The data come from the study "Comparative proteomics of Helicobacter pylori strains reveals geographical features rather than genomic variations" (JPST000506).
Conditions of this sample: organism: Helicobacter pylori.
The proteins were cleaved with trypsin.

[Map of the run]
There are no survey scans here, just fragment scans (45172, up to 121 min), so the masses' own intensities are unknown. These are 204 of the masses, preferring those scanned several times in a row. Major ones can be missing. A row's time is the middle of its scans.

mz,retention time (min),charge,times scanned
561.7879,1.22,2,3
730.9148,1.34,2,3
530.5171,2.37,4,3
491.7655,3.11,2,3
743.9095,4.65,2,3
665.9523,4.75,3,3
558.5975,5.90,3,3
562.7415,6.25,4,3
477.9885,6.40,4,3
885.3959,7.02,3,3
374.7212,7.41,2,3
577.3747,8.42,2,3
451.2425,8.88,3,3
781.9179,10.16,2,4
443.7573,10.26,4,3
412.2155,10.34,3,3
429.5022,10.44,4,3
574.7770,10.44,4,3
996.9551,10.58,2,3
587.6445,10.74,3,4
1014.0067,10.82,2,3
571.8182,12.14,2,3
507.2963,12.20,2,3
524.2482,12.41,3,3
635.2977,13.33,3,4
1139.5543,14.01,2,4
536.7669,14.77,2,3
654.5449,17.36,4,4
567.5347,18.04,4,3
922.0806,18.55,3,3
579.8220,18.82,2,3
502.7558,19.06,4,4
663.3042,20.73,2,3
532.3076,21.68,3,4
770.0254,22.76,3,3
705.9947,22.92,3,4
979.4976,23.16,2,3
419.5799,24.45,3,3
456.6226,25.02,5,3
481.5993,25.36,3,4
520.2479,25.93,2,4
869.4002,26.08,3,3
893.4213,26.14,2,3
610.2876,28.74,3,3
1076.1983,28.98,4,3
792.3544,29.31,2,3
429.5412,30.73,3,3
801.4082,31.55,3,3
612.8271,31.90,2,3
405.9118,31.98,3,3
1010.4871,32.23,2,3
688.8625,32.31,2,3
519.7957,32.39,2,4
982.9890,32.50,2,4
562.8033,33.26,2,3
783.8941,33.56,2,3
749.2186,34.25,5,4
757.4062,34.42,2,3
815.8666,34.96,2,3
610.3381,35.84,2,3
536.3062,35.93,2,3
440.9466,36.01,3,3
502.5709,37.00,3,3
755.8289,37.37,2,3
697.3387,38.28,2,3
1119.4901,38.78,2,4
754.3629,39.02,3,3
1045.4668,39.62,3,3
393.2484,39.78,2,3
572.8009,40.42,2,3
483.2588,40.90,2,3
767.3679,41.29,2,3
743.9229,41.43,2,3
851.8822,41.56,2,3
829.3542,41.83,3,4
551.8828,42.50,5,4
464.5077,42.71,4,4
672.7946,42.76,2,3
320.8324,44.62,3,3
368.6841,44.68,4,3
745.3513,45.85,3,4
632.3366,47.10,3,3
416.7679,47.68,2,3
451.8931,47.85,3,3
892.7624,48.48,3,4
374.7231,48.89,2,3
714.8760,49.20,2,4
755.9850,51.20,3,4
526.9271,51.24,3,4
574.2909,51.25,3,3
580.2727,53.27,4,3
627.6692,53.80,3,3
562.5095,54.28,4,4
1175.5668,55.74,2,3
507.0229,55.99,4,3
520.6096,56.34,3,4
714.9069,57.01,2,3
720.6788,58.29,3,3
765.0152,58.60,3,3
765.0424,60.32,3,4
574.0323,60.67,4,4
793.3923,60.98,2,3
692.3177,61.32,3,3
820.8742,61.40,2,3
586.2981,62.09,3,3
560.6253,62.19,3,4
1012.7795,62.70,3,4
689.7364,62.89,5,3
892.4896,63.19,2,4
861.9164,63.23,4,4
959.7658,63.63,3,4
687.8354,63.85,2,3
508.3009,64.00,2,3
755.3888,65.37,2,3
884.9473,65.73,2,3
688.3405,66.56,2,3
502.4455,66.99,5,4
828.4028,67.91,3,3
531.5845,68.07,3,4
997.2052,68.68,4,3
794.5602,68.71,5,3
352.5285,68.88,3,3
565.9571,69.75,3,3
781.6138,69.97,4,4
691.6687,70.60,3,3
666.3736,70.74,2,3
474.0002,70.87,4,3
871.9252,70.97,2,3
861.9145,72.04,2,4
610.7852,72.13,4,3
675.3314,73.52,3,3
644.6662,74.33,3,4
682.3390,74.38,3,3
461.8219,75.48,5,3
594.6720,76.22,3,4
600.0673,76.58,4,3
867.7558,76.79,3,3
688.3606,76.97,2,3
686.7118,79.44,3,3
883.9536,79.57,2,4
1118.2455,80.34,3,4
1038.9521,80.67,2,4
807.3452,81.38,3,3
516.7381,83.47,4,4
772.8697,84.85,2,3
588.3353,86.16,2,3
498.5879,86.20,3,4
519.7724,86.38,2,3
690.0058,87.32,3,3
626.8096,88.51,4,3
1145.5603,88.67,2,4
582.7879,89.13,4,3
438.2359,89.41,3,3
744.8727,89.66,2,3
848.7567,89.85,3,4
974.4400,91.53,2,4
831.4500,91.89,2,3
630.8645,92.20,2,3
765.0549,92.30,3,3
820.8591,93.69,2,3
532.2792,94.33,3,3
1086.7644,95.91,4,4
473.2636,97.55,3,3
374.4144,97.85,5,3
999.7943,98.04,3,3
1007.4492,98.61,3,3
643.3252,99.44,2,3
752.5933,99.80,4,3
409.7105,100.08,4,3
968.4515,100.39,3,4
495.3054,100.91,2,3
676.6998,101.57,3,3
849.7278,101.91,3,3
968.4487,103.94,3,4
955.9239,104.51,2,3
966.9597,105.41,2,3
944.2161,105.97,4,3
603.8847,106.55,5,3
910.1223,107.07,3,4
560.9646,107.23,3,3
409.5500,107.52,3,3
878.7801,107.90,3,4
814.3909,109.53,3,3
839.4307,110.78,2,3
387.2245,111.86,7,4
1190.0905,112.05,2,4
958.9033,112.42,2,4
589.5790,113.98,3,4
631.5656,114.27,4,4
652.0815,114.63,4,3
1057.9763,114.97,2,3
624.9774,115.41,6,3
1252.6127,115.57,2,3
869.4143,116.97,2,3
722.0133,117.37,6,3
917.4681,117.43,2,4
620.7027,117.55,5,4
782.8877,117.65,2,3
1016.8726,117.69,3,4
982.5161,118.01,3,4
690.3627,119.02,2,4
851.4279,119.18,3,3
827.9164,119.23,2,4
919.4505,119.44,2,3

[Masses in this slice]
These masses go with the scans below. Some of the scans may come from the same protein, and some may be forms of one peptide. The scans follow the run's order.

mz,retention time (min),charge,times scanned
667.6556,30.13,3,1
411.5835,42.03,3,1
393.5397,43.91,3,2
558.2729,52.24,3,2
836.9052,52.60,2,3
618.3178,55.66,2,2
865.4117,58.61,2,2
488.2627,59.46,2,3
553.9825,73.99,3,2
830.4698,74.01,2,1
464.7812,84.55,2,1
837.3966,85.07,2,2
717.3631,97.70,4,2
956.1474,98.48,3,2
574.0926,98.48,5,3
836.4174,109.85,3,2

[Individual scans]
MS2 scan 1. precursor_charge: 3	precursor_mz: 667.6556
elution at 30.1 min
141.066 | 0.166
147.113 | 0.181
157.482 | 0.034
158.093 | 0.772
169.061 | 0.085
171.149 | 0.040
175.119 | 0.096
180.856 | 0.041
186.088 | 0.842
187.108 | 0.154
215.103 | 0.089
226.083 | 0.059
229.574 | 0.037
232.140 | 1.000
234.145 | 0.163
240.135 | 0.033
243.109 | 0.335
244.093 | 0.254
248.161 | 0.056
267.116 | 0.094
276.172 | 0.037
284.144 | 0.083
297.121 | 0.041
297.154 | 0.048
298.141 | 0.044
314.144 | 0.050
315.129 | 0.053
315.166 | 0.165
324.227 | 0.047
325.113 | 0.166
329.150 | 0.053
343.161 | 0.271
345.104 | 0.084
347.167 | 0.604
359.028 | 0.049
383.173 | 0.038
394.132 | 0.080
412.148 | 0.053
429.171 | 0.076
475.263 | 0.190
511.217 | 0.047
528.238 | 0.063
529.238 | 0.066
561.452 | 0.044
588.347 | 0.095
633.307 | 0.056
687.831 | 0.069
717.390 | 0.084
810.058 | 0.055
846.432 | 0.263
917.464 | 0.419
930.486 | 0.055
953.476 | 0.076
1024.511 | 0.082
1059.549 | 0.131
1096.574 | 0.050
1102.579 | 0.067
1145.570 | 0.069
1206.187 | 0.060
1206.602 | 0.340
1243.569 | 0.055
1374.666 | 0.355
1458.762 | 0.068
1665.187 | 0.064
Ion assignments: y2 at 232.140, b2 at 186.088, a2 at 158.093, y3 at 347.167, y8 at 917.464, b3 at 243.109, internal GADV at 343.161, y7 at 846.432, internal GAD at 244.093, y4 at 475.263, internal DV-CO at 187.108, y1 at 175.119, y5 at 588.347, internal DV at 215.103, b2-NH3 at 169.061, internal GGDD at 345.104, y6 at 717.390, b5 at 429.171, y13 2+ at 687.831, y10 at 1145.570, b6 at 528.238, b3-NH3 at 226.083, internal AGAD at 315.129, b5-NH3 at 412.148, b4 at 314.144, b6-NH3 at 511.217, b4-NH3 at 297.121
Likeliest peptide: NAGADVVGGDDLAEEIKN[Deamidated]GR, 99%
Protein: Large ribosomal subunit protein uL1 (rplA, P56029)

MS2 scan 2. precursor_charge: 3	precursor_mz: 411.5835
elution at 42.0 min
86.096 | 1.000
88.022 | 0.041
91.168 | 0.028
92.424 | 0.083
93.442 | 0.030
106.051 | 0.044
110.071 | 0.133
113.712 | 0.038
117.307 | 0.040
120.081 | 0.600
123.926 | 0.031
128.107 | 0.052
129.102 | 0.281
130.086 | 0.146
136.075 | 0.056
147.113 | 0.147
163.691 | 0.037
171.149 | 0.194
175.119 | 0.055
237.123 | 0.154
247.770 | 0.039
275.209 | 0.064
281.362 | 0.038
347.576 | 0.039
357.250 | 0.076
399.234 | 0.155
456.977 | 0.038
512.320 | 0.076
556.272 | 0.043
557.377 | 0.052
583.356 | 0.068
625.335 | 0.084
Ion assignments: immonium L/I at 86.096, immonium F at 120.081, y1-H2O at 129.102, b3 at 399.234, y1 at 147.113, y1-NH3 at 130.086, b4 at 512.320, b5 at 583.356, y2 at 275.209
Likeliest peptide: RLELAFLDKK, 85% or something else, 15%
Protein: ABC transporter permease (BCM300_01377, A0A238GX44)

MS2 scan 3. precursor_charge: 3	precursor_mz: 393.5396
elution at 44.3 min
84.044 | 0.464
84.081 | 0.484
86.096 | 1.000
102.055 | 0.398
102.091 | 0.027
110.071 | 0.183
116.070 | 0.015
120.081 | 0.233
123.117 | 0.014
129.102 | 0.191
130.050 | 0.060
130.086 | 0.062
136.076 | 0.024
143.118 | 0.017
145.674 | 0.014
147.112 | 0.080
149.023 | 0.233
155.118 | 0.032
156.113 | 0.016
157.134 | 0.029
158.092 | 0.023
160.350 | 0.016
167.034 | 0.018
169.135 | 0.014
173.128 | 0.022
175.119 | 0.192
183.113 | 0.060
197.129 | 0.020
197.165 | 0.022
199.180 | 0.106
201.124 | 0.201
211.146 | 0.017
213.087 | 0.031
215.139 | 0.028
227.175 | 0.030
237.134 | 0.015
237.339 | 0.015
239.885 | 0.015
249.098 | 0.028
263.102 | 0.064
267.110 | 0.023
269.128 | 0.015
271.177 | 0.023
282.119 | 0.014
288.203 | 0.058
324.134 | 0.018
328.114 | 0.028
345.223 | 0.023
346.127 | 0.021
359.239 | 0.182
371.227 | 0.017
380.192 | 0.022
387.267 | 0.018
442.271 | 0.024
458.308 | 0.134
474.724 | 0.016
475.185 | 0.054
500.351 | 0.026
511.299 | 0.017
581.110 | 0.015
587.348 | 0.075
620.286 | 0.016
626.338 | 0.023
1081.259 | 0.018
Ion assignments: immonium L/I at 86.096, immonium E-H2O at 84.044, immonium E at 102.055, immonium F at 120.081, y1 at 175.119, y3 at 359.239, y4 at 458.308, y5 at 587.348, b2 at 263.102, y2 at 288.203, b4-H2O at 475.185, y2-NH3 at 271.177, y1-NH3 at 158.092
Likeliest peptide: FDETVEVALR, 99%
Protein: Large ribosomal subunit protein uL1 (rplA, P56029)

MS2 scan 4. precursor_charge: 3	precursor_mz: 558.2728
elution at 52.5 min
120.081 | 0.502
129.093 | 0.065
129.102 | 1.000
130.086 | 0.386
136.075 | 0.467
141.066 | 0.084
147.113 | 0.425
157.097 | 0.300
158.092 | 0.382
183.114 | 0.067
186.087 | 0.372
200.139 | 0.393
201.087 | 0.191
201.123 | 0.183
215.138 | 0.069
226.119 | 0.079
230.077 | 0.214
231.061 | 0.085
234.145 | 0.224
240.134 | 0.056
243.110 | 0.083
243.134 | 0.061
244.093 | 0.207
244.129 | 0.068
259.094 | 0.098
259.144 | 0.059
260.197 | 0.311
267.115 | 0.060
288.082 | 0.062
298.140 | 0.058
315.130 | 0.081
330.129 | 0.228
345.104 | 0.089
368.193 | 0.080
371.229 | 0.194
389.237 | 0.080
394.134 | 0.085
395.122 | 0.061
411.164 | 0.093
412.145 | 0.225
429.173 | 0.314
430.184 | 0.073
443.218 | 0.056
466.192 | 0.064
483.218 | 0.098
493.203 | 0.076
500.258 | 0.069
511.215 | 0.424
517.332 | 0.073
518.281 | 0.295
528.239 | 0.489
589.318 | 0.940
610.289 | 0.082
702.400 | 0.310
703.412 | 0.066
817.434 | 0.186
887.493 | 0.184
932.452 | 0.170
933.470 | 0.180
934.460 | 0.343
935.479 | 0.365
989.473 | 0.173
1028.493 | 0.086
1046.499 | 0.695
Relative to scan 1, this peptide measures about 328.15 Da lighter. Shared peaks include that scan's b2, b3, b5 and b6. Moved by the same mass: scan 1's y4 to 147.113 (y1 here), y5 to 260.197 (y2 here), y6 to 389.237 (y3 here), y7 to 518.281 (y4 here), y8 to 589.318 (y5 here).
Ion assignments: y1-H2O at 129.102, y5 at 589.318, y10 at 1046.499, b6 at 528.239, y1 at 147.113, b6-NH3 at 511.215, y1-NH3 at 130.086, a2 at 158.092, b2 at 186.087, b5 at 429.173, y2 at 260.197, y6 at 702.400, internal VG at 157.097, y4 at 518.281, internal AEE at 330.129, b5-NH3 at 412.145, internal GGD at 230.077, internal GAD at 244.093, y3-H2O at 371.229, internal AE at 201.087, y7 at 817.434, y9 at 989.473, y8 at 932.452, internal EE at 259.094, b5-H2O at 411.164, internal GGDD at 345.104, y10-H2O at 1028.493, internal DD at 231.061, b3 at 243.110, b7-NH3 at 610.289, internal AGAD at 315.130, y3 at 389.237, internal EI-CO at 215.138, internal GDD at 288.082, internal EI at 243.134
Likeliest peptide: NAGADVVGGDDLAEEIK, 99%
Protein: Large ribosomal subunit protein uL1 (rplA, P56029)

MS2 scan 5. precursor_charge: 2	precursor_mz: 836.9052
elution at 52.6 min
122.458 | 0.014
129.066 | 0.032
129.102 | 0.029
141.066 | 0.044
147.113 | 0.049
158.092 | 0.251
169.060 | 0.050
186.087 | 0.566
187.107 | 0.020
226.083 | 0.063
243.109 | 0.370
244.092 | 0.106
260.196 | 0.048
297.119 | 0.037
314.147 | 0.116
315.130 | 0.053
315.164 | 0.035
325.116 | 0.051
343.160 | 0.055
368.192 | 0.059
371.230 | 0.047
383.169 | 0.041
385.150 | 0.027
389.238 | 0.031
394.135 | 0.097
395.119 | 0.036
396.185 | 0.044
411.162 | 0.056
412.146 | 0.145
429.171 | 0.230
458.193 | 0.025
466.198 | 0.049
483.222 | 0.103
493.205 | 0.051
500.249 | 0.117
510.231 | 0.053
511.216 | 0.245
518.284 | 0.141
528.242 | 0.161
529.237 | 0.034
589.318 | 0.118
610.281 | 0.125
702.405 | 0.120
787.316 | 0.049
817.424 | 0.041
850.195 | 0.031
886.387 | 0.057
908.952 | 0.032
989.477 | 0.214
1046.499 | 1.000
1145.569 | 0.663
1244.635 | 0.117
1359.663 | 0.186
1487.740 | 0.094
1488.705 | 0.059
The same neutral mass as scan 4, in a different charge state and at about the same time. Shared peaks include scan 4's y2, y3, y4, y5, y6, y7, y9 and y10.
Ion assignments: y10 at 1046.499, y11 at 1145.569, b2 at 186.087, b3 at 243.109, a2 at 158.092, b6-NH3 at 511.216, b5 at 429.171, y9 at 989.477, y13 at 1359.663, b6 at 528.242, b5-NH3 at 412.146, y4 at 518.284, b7-NH3 at 610.281, y6 at 702.405, y5 at 589.318, y12 at 1244.635, a6 at 500.249, b4 at 314.147, internal GAD at 244.092, b3-NH3 at 226.083, b5-H2O at 411.162, internal GADV at 343.160, b6-H2O at 510.231, internal AGAD at 315.130, b2-NH3 at 169.060, y1 at 147.113, y2 at 260.196, y3-H2O at 371.230, y7 at 817.424, b4-NH3 at 297.119, internal AG at 129.066, y3 at 389.238, y1-H2O at 129.102
Likeliest peptide: NAGADVVGGDDLAEEIK, 99%
Protein: Large ribosomal subunit protein uL1 (rplA, P56029)

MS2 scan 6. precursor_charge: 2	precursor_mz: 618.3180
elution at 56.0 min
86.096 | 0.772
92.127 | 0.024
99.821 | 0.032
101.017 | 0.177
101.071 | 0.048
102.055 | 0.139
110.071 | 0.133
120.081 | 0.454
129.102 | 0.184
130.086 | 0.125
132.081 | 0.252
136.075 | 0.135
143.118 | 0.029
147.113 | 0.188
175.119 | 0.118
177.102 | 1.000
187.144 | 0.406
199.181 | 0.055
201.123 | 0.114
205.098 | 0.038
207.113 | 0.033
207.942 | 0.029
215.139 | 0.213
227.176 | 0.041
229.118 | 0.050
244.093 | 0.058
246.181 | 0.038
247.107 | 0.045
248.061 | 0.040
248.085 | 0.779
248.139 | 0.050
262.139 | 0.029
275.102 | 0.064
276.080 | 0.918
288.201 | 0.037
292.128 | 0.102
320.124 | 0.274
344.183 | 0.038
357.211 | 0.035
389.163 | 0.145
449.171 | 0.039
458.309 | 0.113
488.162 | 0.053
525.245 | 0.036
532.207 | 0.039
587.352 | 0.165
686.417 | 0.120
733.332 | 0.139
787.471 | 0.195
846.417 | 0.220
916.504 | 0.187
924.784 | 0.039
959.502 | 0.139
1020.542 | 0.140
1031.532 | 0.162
Against scan 3, the neutral mass is about 57.02 Da heavier. Recurring here: that scan's y1, y2, y4 and y5. Shifted by that mass: that scan's b2 to 320.124.
Ion assignments: a1 at 177.102, immonium L/I at 86.096, immonium F at 120.081, b2 at 320.124, y7 at 787.471, y8 at 916.504, y5 at 587.352, y9 at 1031.532, immonium E at 102.055, y6 at 686.417, y1 at 175.119, internal TV at 201.123, y4 at 458.309, a2 at 292.128, internal VE at 229.118, b4-H2O at 532.207, b3 at 449.171, b1 at 205.098, y2 at 288.201
Likeliest peptide: [Carbamidomethyl]-FDETVEVALR, 85% or something else, 15%
Protein: Large ribosomal subunit protein uL1 (rplA, P56029)

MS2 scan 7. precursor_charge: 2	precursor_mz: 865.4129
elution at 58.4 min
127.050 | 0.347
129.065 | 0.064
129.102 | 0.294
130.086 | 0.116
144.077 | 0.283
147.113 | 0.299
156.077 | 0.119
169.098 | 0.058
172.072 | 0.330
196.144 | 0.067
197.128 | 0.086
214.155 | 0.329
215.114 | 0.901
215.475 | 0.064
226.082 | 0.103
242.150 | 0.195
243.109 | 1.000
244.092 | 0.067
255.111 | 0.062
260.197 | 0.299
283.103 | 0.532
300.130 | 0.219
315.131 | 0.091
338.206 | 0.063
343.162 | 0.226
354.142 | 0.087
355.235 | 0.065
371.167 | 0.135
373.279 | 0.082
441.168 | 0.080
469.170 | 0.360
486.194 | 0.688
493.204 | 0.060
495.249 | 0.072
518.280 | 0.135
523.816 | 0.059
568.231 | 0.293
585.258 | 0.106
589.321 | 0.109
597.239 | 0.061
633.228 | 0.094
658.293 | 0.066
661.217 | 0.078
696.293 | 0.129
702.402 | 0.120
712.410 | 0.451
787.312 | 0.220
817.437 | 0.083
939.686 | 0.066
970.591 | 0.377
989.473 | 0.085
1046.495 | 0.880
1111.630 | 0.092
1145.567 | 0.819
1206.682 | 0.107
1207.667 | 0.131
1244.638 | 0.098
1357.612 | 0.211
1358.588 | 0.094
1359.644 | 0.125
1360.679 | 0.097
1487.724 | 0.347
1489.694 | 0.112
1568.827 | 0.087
Ion assignments: b2 at 243.109, a2 at 215.114, y10 at 1046.495, y11 at 1145.567, b5 at 486.194, b3-NH3 at 283.103, b5-NH3 at 469.170, y15 at 1487.724, b1 at 172.072, y1 at 147.113, y2 at 260.197, y1-H2O at 129.102, b6-NH3 at 568.231, a1 at 144.077, internal GADV at 343.162, b3 at 300.130, b4 at 371.167, y4 at 518.280, y6 at 702.402, y1-NH3 at 130.086, y5 at 589.321, b6 at 585.258, b2-NH3 at 226.082, y12 at 1244.638, internal AGAD at 315.131, b4-NH3 at 354.142, y9 at 989.473, y7 at 817.437, y9 2+ at 495.249, internal GAD at 244.092, internal AG at 129.065
Likeliest peptide: [Carbamidomethyl]-NAGADVVGGDDLAEEIK, 30% or something else, 70%
Protein: Large ribosomal subunit protein uL1 (rplA, P56029), if the peptide is right

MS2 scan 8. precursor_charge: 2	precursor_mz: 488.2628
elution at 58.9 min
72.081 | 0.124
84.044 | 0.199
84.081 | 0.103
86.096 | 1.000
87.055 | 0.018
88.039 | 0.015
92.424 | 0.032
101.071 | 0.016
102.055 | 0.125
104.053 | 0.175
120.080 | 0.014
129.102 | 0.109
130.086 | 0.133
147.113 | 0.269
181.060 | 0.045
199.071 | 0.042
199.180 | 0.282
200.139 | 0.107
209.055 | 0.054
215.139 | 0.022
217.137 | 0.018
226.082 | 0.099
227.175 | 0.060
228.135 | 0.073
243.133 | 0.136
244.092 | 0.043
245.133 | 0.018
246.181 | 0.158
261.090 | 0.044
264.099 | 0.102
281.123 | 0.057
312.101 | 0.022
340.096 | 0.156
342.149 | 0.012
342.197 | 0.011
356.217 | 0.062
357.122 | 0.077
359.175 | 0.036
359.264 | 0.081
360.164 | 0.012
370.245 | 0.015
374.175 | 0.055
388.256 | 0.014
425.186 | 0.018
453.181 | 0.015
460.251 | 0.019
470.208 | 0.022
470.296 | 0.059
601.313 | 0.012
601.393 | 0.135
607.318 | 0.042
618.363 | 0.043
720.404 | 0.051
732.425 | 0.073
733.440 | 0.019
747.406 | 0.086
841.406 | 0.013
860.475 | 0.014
Ion assignments: immonium L/I at 86.096, y1 at 147.113, immonium E-H2O at 84.044, immonium M at 104.053, y2 at 246.181, internal LE at 243.133, y5 at 601.393, y1-NH3 at 130.086, a1 at 102.055, immonium V at 72.081, y1-H2O at 129.102, immonium K-NH3 at 84.081, b2-H2O at 226.082, y3 at 359.264, b3-H2O at 357.122, y6 at 732.425, y4-H2O at 470.296, internal MLE at 374.175, b2 at 244.092, internal NML at 359.175, internal LE-CO at 215.139, b4-H2O at 470.208, immonium N at 87.055, internal ML at 245.133, internal ML-CO at 217.137
Likeliest peptide: ENMLELVK, 98%
Protein: Large ribosomal subunit protein uL1 (rplA, P56029)
Probably co-isolated: LLEMVQIK (2+, m/z 487.29): b2 at 227.175, b3 at 356.217, y3 at 388.256, y5 at 618.363, y6 at 747.406

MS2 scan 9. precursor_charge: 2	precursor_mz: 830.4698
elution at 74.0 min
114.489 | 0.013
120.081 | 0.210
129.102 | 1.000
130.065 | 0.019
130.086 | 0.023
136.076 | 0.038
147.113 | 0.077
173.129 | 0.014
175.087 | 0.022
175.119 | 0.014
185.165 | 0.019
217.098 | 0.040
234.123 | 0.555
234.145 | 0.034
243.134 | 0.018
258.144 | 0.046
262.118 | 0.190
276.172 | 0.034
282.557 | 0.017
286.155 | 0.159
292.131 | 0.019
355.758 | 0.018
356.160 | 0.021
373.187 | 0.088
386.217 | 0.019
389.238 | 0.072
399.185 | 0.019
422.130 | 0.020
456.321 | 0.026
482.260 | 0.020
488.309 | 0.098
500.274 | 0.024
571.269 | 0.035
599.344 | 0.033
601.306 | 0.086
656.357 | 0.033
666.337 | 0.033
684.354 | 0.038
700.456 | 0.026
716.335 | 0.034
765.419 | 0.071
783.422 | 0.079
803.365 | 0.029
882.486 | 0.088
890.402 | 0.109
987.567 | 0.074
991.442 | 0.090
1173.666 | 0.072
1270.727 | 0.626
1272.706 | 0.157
Ion assignments: y1-H2O at 129.102, y12 at 1270.727, a2 at 234.123, immonium F at 120.081, b2 at 262.118, y4 at 488.309, b3-NH3 at 373.187, y1 at 147.113, y9 at 987.567, y11 at 1173.666, y3 at 389.238, y2-H2O at 258.144, internal PSVGTE at 571.269, internal FK at 276.172, y6 at 700.456, y1-NH3 at 130.086, internal EL at 243.134
Likeliest peptide: NFKPSVGTELVVLEK, 99%
Protein: Thioesterase (B0X64_06485, A0A2A6YNU9)

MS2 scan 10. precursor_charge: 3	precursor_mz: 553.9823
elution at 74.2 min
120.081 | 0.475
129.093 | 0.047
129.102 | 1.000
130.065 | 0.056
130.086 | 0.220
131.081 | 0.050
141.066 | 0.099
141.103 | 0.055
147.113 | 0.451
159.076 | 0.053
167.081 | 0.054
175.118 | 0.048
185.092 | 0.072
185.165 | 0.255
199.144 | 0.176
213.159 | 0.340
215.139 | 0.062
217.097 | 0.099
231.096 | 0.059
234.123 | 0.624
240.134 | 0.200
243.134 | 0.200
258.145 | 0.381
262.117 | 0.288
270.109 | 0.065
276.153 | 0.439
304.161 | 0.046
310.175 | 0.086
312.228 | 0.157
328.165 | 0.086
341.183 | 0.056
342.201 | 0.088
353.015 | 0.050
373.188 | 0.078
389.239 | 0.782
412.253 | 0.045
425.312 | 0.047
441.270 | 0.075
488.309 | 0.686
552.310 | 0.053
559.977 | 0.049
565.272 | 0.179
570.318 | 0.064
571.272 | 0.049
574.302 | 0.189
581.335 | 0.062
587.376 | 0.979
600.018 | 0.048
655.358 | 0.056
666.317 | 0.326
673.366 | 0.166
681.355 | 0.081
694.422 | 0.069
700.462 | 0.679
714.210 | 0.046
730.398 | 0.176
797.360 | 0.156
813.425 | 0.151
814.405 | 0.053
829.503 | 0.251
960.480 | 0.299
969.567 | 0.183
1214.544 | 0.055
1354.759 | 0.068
The same neutral mass as scan 9, at another charge and at about the same time. Shared peaks include scan 9's b2, y1, y3, y4 and y6.
Ion assignments: y1-H2O at 129.102, y5 at 587.376, y3 at 389.239, y4 at 488.309, y6 at 700.462, a2 at 234.123, immonium F at 120.081, y1 at 147.113, y2 at 276.153, y2-H2O at 258.145, internal LV at 213.159, b9 at 960.480, b2 at 262.117, internal LV-CO at 185.165, y7 at 829.503, y1-NH3 at 130.086, internal EL at 243.134, b5 at 574.302, y9-H2O at 969.567, b7 at 730.398, internal VV at 199.144, b6 at 673.366, internal LVV at 312.228, b8-H2O at 813.425, internal GT-H2O at 141.066, internal ELV at 342.201, b3-NH3 at 373.188, internal ELVV at 441.270, internal PS at 185.092, internal EL-CO at 215.139, internal TE at 231.096, internal PSVG at 341.183, b6-H2O at 655.358, internal PS-H2O at 167.081, b8-NH3 at 814.405, internal GT at 159.076, internal GT-CO at 131.081, internal PSVGTE at 571.272, internal LVVL at 425.312, internal KPSV at 412.253
Likeliest peptide: NFKPSVGTELVVLEK, 99%
Protein: Thioesterase (B0X64_06485, A0A2A6YNU9)

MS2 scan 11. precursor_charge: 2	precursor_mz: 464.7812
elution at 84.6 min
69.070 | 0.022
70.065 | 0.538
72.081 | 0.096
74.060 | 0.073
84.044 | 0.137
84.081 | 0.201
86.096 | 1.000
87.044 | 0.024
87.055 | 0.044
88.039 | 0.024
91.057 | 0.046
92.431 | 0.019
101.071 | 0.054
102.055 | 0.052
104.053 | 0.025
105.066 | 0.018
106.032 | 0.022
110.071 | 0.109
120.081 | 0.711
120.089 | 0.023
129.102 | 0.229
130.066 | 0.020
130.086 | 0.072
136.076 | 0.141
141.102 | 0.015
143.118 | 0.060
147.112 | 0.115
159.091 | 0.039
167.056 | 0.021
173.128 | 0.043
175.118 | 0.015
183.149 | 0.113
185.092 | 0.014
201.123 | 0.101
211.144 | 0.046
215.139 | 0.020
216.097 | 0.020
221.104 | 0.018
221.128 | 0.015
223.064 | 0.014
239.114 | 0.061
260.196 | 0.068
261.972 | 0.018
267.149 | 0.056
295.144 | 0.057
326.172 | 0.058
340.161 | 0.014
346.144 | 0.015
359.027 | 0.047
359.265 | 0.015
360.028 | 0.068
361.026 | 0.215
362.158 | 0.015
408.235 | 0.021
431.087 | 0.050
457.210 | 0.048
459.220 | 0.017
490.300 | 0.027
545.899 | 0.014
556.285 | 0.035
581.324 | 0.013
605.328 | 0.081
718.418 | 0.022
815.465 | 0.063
Ion assignments: immonium L/I at 86.096, immonium P at 70.065, y1-H2O at 129.102, immonium K-NH3 at 84.081, y1 at 147.112, a2 at 183.149, immonium V at 72.081, y5 at 605.328, y1-NH3 at 130.086, y2 at 260.196, y7 at 815.465, internal PLD at 326.172, internal PLDM at 457.210, b2 at 211.144, y4 at 490.300, immonium M at 104.053, immonium D at 88.039, y6 at 718.418, y7 2+ at 408.235, y3 at 359.265, internal DMV at 346.144
Likeliest peptide: IPLDMVLK, 99%
Protein: Ribosomal RNA small subunit methyltransferase E (F7218_06850, A0A7K1P1K3)

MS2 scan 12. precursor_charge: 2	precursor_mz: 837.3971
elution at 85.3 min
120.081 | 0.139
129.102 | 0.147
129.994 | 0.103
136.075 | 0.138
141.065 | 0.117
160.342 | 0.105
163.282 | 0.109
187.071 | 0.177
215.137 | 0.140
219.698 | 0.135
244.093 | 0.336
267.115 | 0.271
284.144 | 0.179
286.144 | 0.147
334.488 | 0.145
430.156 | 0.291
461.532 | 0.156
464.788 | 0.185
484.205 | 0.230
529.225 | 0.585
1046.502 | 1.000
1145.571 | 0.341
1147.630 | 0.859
Against scan 4, the neutral mass is about 0.98 Da heavier. Shared peaks include that scan's y10. Shifted by that mass: that scan's b2 to 187.071, b3 to 244.093, b5 to 430.156, b6 to 529.225.
Ion assignments: y10 at 1046.502, b6 at 529.225, y11 at 1145.571, b3 at 244.093, b5 at 430.156, b2 at 187.071, y1-H2O at 129.102
Likeliest peptide: N[Deamidated]AGADVVGGDDLAEEIK, 90%
Protein: Large ribosomal subunit protein uL1 (rplA, P56029)

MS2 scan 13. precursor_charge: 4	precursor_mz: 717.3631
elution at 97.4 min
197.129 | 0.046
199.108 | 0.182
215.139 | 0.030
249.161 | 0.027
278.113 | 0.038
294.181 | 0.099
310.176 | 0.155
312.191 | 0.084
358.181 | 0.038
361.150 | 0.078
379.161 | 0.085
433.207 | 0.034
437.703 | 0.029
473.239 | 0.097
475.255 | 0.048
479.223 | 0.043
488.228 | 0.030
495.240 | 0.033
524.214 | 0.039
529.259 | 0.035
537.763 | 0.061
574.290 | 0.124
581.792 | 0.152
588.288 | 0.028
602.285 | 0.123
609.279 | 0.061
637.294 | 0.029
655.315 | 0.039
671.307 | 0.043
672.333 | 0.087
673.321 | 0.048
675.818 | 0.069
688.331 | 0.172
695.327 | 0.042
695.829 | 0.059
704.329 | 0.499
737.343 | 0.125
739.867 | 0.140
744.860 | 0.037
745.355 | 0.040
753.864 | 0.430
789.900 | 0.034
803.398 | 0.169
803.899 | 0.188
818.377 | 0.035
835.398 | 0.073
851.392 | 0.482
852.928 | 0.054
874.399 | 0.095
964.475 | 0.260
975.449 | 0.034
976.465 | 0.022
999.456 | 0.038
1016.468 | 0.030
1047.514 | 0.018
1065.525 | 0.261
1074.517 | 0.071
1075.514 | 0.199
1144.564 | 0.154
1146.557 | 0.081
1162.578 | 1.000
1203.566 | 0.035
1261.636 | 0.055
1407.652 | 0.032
Ion assignments: y9 at 1162.578, b12 2+ at 704.329, y6 at 851.392, b13 2+ at 753.864, y8 at 1065.525, y7 at 964.475, b14 2+ 13C at 803.899, internal PT at 199.108, y5 at 688.331, b14 2+ at 803.398, y2 at 310.176, y9-H2O at 1144.564, y9 2+ at 581.792, b6 at 737.343, y4 at 574.290, b10 2+ at 602.285, internal PTI-H2O at 294.181, y3 at 473.239, b7 at 874.399, internal YNT at 379.161, internal PTI at 312.191, internal YNT-H2O at 361.150, b9 at 1074.517, b11 2+ at 675.818, b9 2+ at 537.763, b5 at 609.279, b12-H2O 2+ 13C at 695.829, y10 at 1261.636, b15 2+ at 852.928, internal PTIY at 475.255, internal VP at 197.129, y5-NH3 at 671.307, b8-H2O 2+ at 479.223, b12-H2O 2+ at 695.327, b13-NH3 2+ at 745.355, b3 at 358.181, internal YN at 278.113, b13-H2O 2+ at 744.860, b10 at 1203.566, internal VEFG at 433.207, b8 at 975.449, b4 at 495.240, b12 at 1407.652, b8 2+ at 488.228, internal TI at 215.139, b7 2+ at 437.703, y8-H2O at 1047.514
Likeliest peptide: SNRHNQHTVEFGVVVPTIYNTYYK, 99%
Protein: Outer membrane protein (BIZ48_06495, A0A1Q9JCE7)

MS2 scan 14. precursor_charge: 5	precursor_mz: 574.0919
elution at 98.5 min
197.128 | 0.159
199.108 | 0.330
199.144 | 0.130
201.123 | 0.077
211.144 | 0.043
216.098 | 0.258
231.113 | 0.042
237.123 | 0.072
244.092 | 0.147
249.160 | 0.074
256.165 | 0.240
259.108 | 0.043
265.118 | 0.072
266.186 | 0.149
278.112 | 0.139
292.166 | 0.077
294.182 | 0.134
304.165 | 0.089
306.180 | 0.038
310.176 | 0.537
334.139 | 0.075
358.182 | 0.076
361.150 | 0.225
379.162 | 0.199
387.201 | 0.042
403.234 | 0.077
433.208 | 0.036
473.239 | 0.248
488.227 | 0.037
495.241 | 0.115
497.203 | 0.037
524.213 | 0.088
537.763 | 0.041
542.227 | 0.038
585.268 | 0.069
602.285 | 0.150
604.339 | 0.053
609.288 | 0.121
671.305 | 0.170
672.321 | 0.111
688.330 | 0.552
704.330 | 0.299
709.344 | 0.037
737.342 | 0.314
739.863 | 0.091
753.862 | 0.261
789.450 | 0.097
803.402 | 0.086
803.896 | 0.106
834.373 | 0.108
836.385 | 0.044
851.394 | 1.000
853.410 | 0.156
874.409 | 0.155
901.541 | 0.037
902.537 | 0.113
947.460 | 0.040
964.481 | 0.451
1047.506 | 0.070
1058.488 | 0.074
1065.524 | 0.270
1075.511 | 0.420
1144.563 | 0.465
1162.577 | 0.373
The same neutral mass as scan 13, in a different charge state. The peaks in common include that scan's b14 2+, y2, y3, y5, y6, y7, y8 and y9.
Ion assignments: y6 at 851.394, y5 at 688.330, y2 at 310.176, y9-H2O at 1144.563, y7 at 964.481, y9 at 1162.577, internal PT at 199.108, b6 at 737.342, b12 2+ at 704.330, y8 at 1065.524, b13 2+ at 753.862, internal NT at 216.098, y3 at 473.239, internal GVV at 256.165, internal YNT-H2O at 361.150, internal YNT at 379.162, y5-NH3 at 671.305, internal VP at 197.128, b7 at 874.409, b10 2+ at 602.285, internal YN at 278.112, internal VV at 199.144, b5 at 609.288, b4 at 495.241, y6-NH3 at 834.373, b14 2+ 13C at 803.896, internal FGV at 304.165, b14 2+ at 803.402, y2-H2O at 292.166, internal FGVV at 403.234, internal TV at 201.123, b3 at 358.182, internal EFG at 334.139, internal TY at 265.118, y3 2+ at 237.123, y8-H2O at 1047.506, b9 2+ at 537.763, y7-NH3 at 947.460, internal YNTY at 542.227, a6 at 709.344, b8 2+ at 488.227, internal VEFG at 433.208
Likeliest peptide: SNRHNQHTVEFGVVVPTIYNTYYK, 99%
Protein: Outer membrane protein (BIZ48_06495, A0A1Q9JCE7)

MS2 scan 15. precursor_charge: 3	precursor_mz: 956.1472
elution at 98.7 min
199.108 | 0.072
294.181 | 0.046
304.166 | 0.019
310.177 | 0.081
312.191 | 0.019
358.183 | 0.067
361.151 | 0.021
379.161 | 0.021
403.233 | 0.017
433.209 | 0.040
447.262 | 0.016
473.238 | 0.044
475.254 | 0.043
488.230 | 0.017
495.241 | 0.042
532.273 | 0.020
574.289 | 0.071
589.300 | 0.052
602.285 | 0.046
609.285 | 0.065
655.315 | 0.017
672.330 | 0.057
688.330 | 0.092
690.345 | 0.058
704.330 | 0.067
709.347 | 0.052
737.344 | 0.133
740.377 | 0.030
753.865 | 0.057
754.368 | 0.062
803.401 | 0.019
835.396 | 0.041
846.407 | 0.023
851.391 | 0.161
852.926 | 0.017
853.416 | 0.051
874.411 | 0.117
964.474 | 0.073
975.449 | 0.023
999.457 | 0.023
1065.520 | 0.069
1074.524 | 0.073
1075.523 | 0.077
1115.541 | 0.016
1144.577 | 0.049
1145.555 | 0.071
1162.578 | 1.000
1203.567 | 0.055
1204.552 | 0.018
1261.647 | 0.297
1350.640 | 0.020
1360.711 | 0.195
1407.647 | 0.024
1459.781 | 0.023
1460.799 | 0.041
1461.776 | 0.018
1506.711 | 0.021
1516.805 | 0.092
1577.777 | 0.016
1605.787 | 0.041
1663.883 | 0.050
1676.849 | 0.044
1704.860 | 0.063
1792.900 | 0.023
Same neutral mass as scan 14, at another charge and at about the same time. The peaks in common include scan 14's b14 2+, y2, y3, y5, y6, y7, y8 and y9.
Ion assignments: y9 at 1162.578, y10 at 1261.647, y11 at 1360.711, y6 at 851.391, b6 at 737.344, b7 at 874.411, y13 at 1516.805, y5 at 688.330, y2 at 310.177, b9 13C at 1075.523, y7 at 964.474, b9 at 1074.524, internal PT at 199.108, y9-NH3 at 1145.555, y4 at 574.289, y8 at 1065.520, b3 at 358.183, b12 2+ at 704.330, b5 at 609.285, b15 at 1704.860, b13 2+ 13C at 754.368, internal PTIYNT at 690.345, b13 2+ at 753.865, b10 at 1203.567, a6 at 709.347, internal PTIYN at 589.300, y14 at 1663.883, y9-H2O at 1144.577, b10 2+ at 602.285, internal PTI-H2O at 294.181, y3 at 473.238, internal PTIY at 475.254, b4 at 495.241, b14 at 1605.787, internal VEFG at 433.209, b12 at 1407.647, y15 at 1792.900, y12 at 1459.781, b8 at 975.449, a7 at 846.407, b13 at 1506.711, internal YNT at 379.161, internal YNT-H2O at 361.151, b11 at 1350.640, internal PTI at 312.191, internal FGV at 304.166, b14 2+ at 803.401, b15 2+ at 852.926, b8 2+ at 488.230, internal FGVV at 403.233
Likeliest peptide: SNRHNQHTVEFGVVVPTIYNTYYK, 99%
Protein: Outer membrane protein (BIZ48_06495, A0A1Q9JCE7)

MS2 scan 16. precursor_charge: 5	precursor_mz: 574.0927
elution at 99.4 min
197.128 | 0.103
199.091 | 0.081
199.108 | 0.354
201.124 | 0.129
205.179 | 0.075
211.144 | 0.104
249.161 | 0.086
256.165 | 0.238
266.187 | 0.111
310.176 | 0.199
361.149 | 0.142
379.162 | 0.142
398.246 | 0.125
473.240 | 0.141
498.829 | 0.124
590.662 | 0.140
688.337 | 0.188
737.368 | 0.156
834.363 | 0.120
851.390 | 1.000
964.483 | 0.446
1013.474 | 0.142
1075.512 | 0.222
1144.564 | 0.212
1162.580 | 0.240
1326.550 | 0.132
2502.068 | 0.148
The same neutral mass as scan 13, in a different charge state, but 2 min later. Recurring here: scan 13's y2, y3, y5, y6, y7 and y9.
Ion assignments: y6 at 851.390, y7 at 964.483, internal PT at 199.108, y9 at 1162.580, internal GVV at 256.165, y9-H2O at 1144.564, y2 at 310.176, y5 at 688.337, internal YNT at 379.162, internal YNT-H2O at 361.149, y3 at 473.240, internal TV at 201.124, y6-NH3 at 834.363, internal VP at 197.128
Likeliest peptide: SNRHNQHTVEFGVVVPTIYNTYYK, 90%
Protein: Outer membrane protein (BIZ48_06495, A0A1Q9JCE7)

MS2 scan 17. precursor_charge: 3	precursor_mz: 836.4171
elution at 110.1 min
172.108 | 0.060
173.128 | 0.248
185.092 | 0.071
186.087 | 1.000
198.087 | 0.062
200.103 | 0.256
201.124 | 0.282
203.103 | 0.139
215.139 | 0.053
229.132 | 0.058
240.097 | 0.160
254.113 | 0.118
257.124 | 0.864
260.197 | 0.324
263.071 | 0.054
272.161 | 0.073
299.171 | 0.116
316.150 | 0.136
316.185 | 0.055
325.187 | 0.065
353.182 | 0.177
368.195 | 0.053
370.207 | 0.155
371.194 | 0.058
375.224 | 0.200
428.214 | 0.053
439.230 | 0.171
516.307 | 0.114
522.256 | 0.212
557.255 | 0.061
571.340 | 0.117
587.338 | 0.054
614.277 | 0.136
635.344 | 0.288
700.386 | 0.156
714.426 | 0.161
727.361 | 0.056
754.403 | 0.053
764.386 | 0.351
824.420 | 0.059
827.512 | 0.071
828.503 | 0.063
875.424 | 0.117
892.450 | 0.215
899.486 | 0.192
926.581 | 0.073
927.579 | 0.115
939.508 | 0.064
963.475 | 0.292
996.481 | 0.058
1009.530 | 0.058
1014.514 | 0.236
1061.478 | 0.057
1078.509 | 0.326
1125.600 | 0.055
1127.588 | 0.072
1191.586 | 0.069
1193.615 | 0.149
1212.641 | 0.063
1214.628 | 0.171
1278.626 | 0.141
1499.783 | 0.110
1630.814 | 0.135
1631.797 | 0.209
Ion assignments: b2 at 186.087, y6 at 764.386, y9 at 1078.509, y2 at 260.197, y8 at 963.475, y5 at 635.344, y9-CH4SO at 1014.514, y7 at 892.450, y4 at 522.256, y3 at 375.224, y8-CH4SO at 899.486, internal QEL-H2O at 353.182, y6-CH4SO at 700.386, y7-NH3 at 875.424, y10-CH4SO at 1127.588, y10 at 1191.586, internal QEL at 371.194, y9-NH3 at 1061.478, internal LDAQ at 428.214
Likeliest peptide: NATLSLTMSPSVNLDAQELM[Oxidation]DIK, 90%
Protein: a variant or close relative of Large ribosomal subunit protein uL1 (rplA, P56029)

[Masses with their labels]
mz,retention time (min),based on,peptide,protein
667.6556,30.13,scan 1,NAGADVVGGDDLAEEIKN[Deamidated]GR,rplA
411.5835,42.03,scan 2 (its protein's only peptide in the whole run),RLELAFLDKK,ABC transporter permease (A0A238GX44) (rests on one peptide)
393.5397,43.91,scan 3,FDETVEVALR,rplA
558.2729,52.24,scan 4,NAGADVVGGDDLAEEIK,rplA
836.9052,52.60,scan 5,NAGADVVGGDDLAEEIK,rplA
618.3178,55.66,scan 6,[Carbamidomethyl]-FDETVEVALR,rplA
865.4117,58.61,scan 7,[Carbamidomethyl]-NAGADVVGGDDLAEEIK (only a guess),"rplA, if the peptide is right"
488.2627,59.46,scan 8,ENMLELVK,rplA
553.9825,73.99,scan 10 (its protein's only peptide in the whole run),NFKPSVGTELVVLEK,Thioesterase (A0A2A6YNU9) (rests on one peptide)
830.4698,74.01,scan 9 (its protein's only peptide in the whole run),NFKPSVGTELVVLEK,Thioesterase (A0A2A6YNU9) (rests on one peptide)
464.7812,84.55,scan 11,IPLDMVLK,Ribosomal RNA small subunit methyltransferase E (A0A7K1P1K3)
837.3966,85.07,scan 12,N[Deamidated]AGADVVGGDDLAEEIK,rplA
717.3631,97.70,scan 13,SNRHNQHTVEFGVVVPTIYNTYYK,Outer membrane protein (A0A1Q9JCE7)
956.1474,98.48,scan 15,SNRHNQHTVEFGVVVPTIYNTYYK,Outer membrane protein (A0A1Q9JCE7)
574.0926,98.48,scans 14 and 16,SNRHNQHTVEFGVVVPTIYNTYYK,Outer membrane protein (A0A1Q9JCE7)
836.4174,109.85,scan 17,NATLSLTMSPSVNLDAQELM[Oxidation]DIK,a variant or close relative of rplA

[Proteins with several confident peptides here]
- Scans 1, 3, 4, 5, 6, 8, 12 and 17: 5 peptides of Large ribosomal subunit protein uL1 (rplA, P56029) or of its close relatives. Scan 7 may belong here too.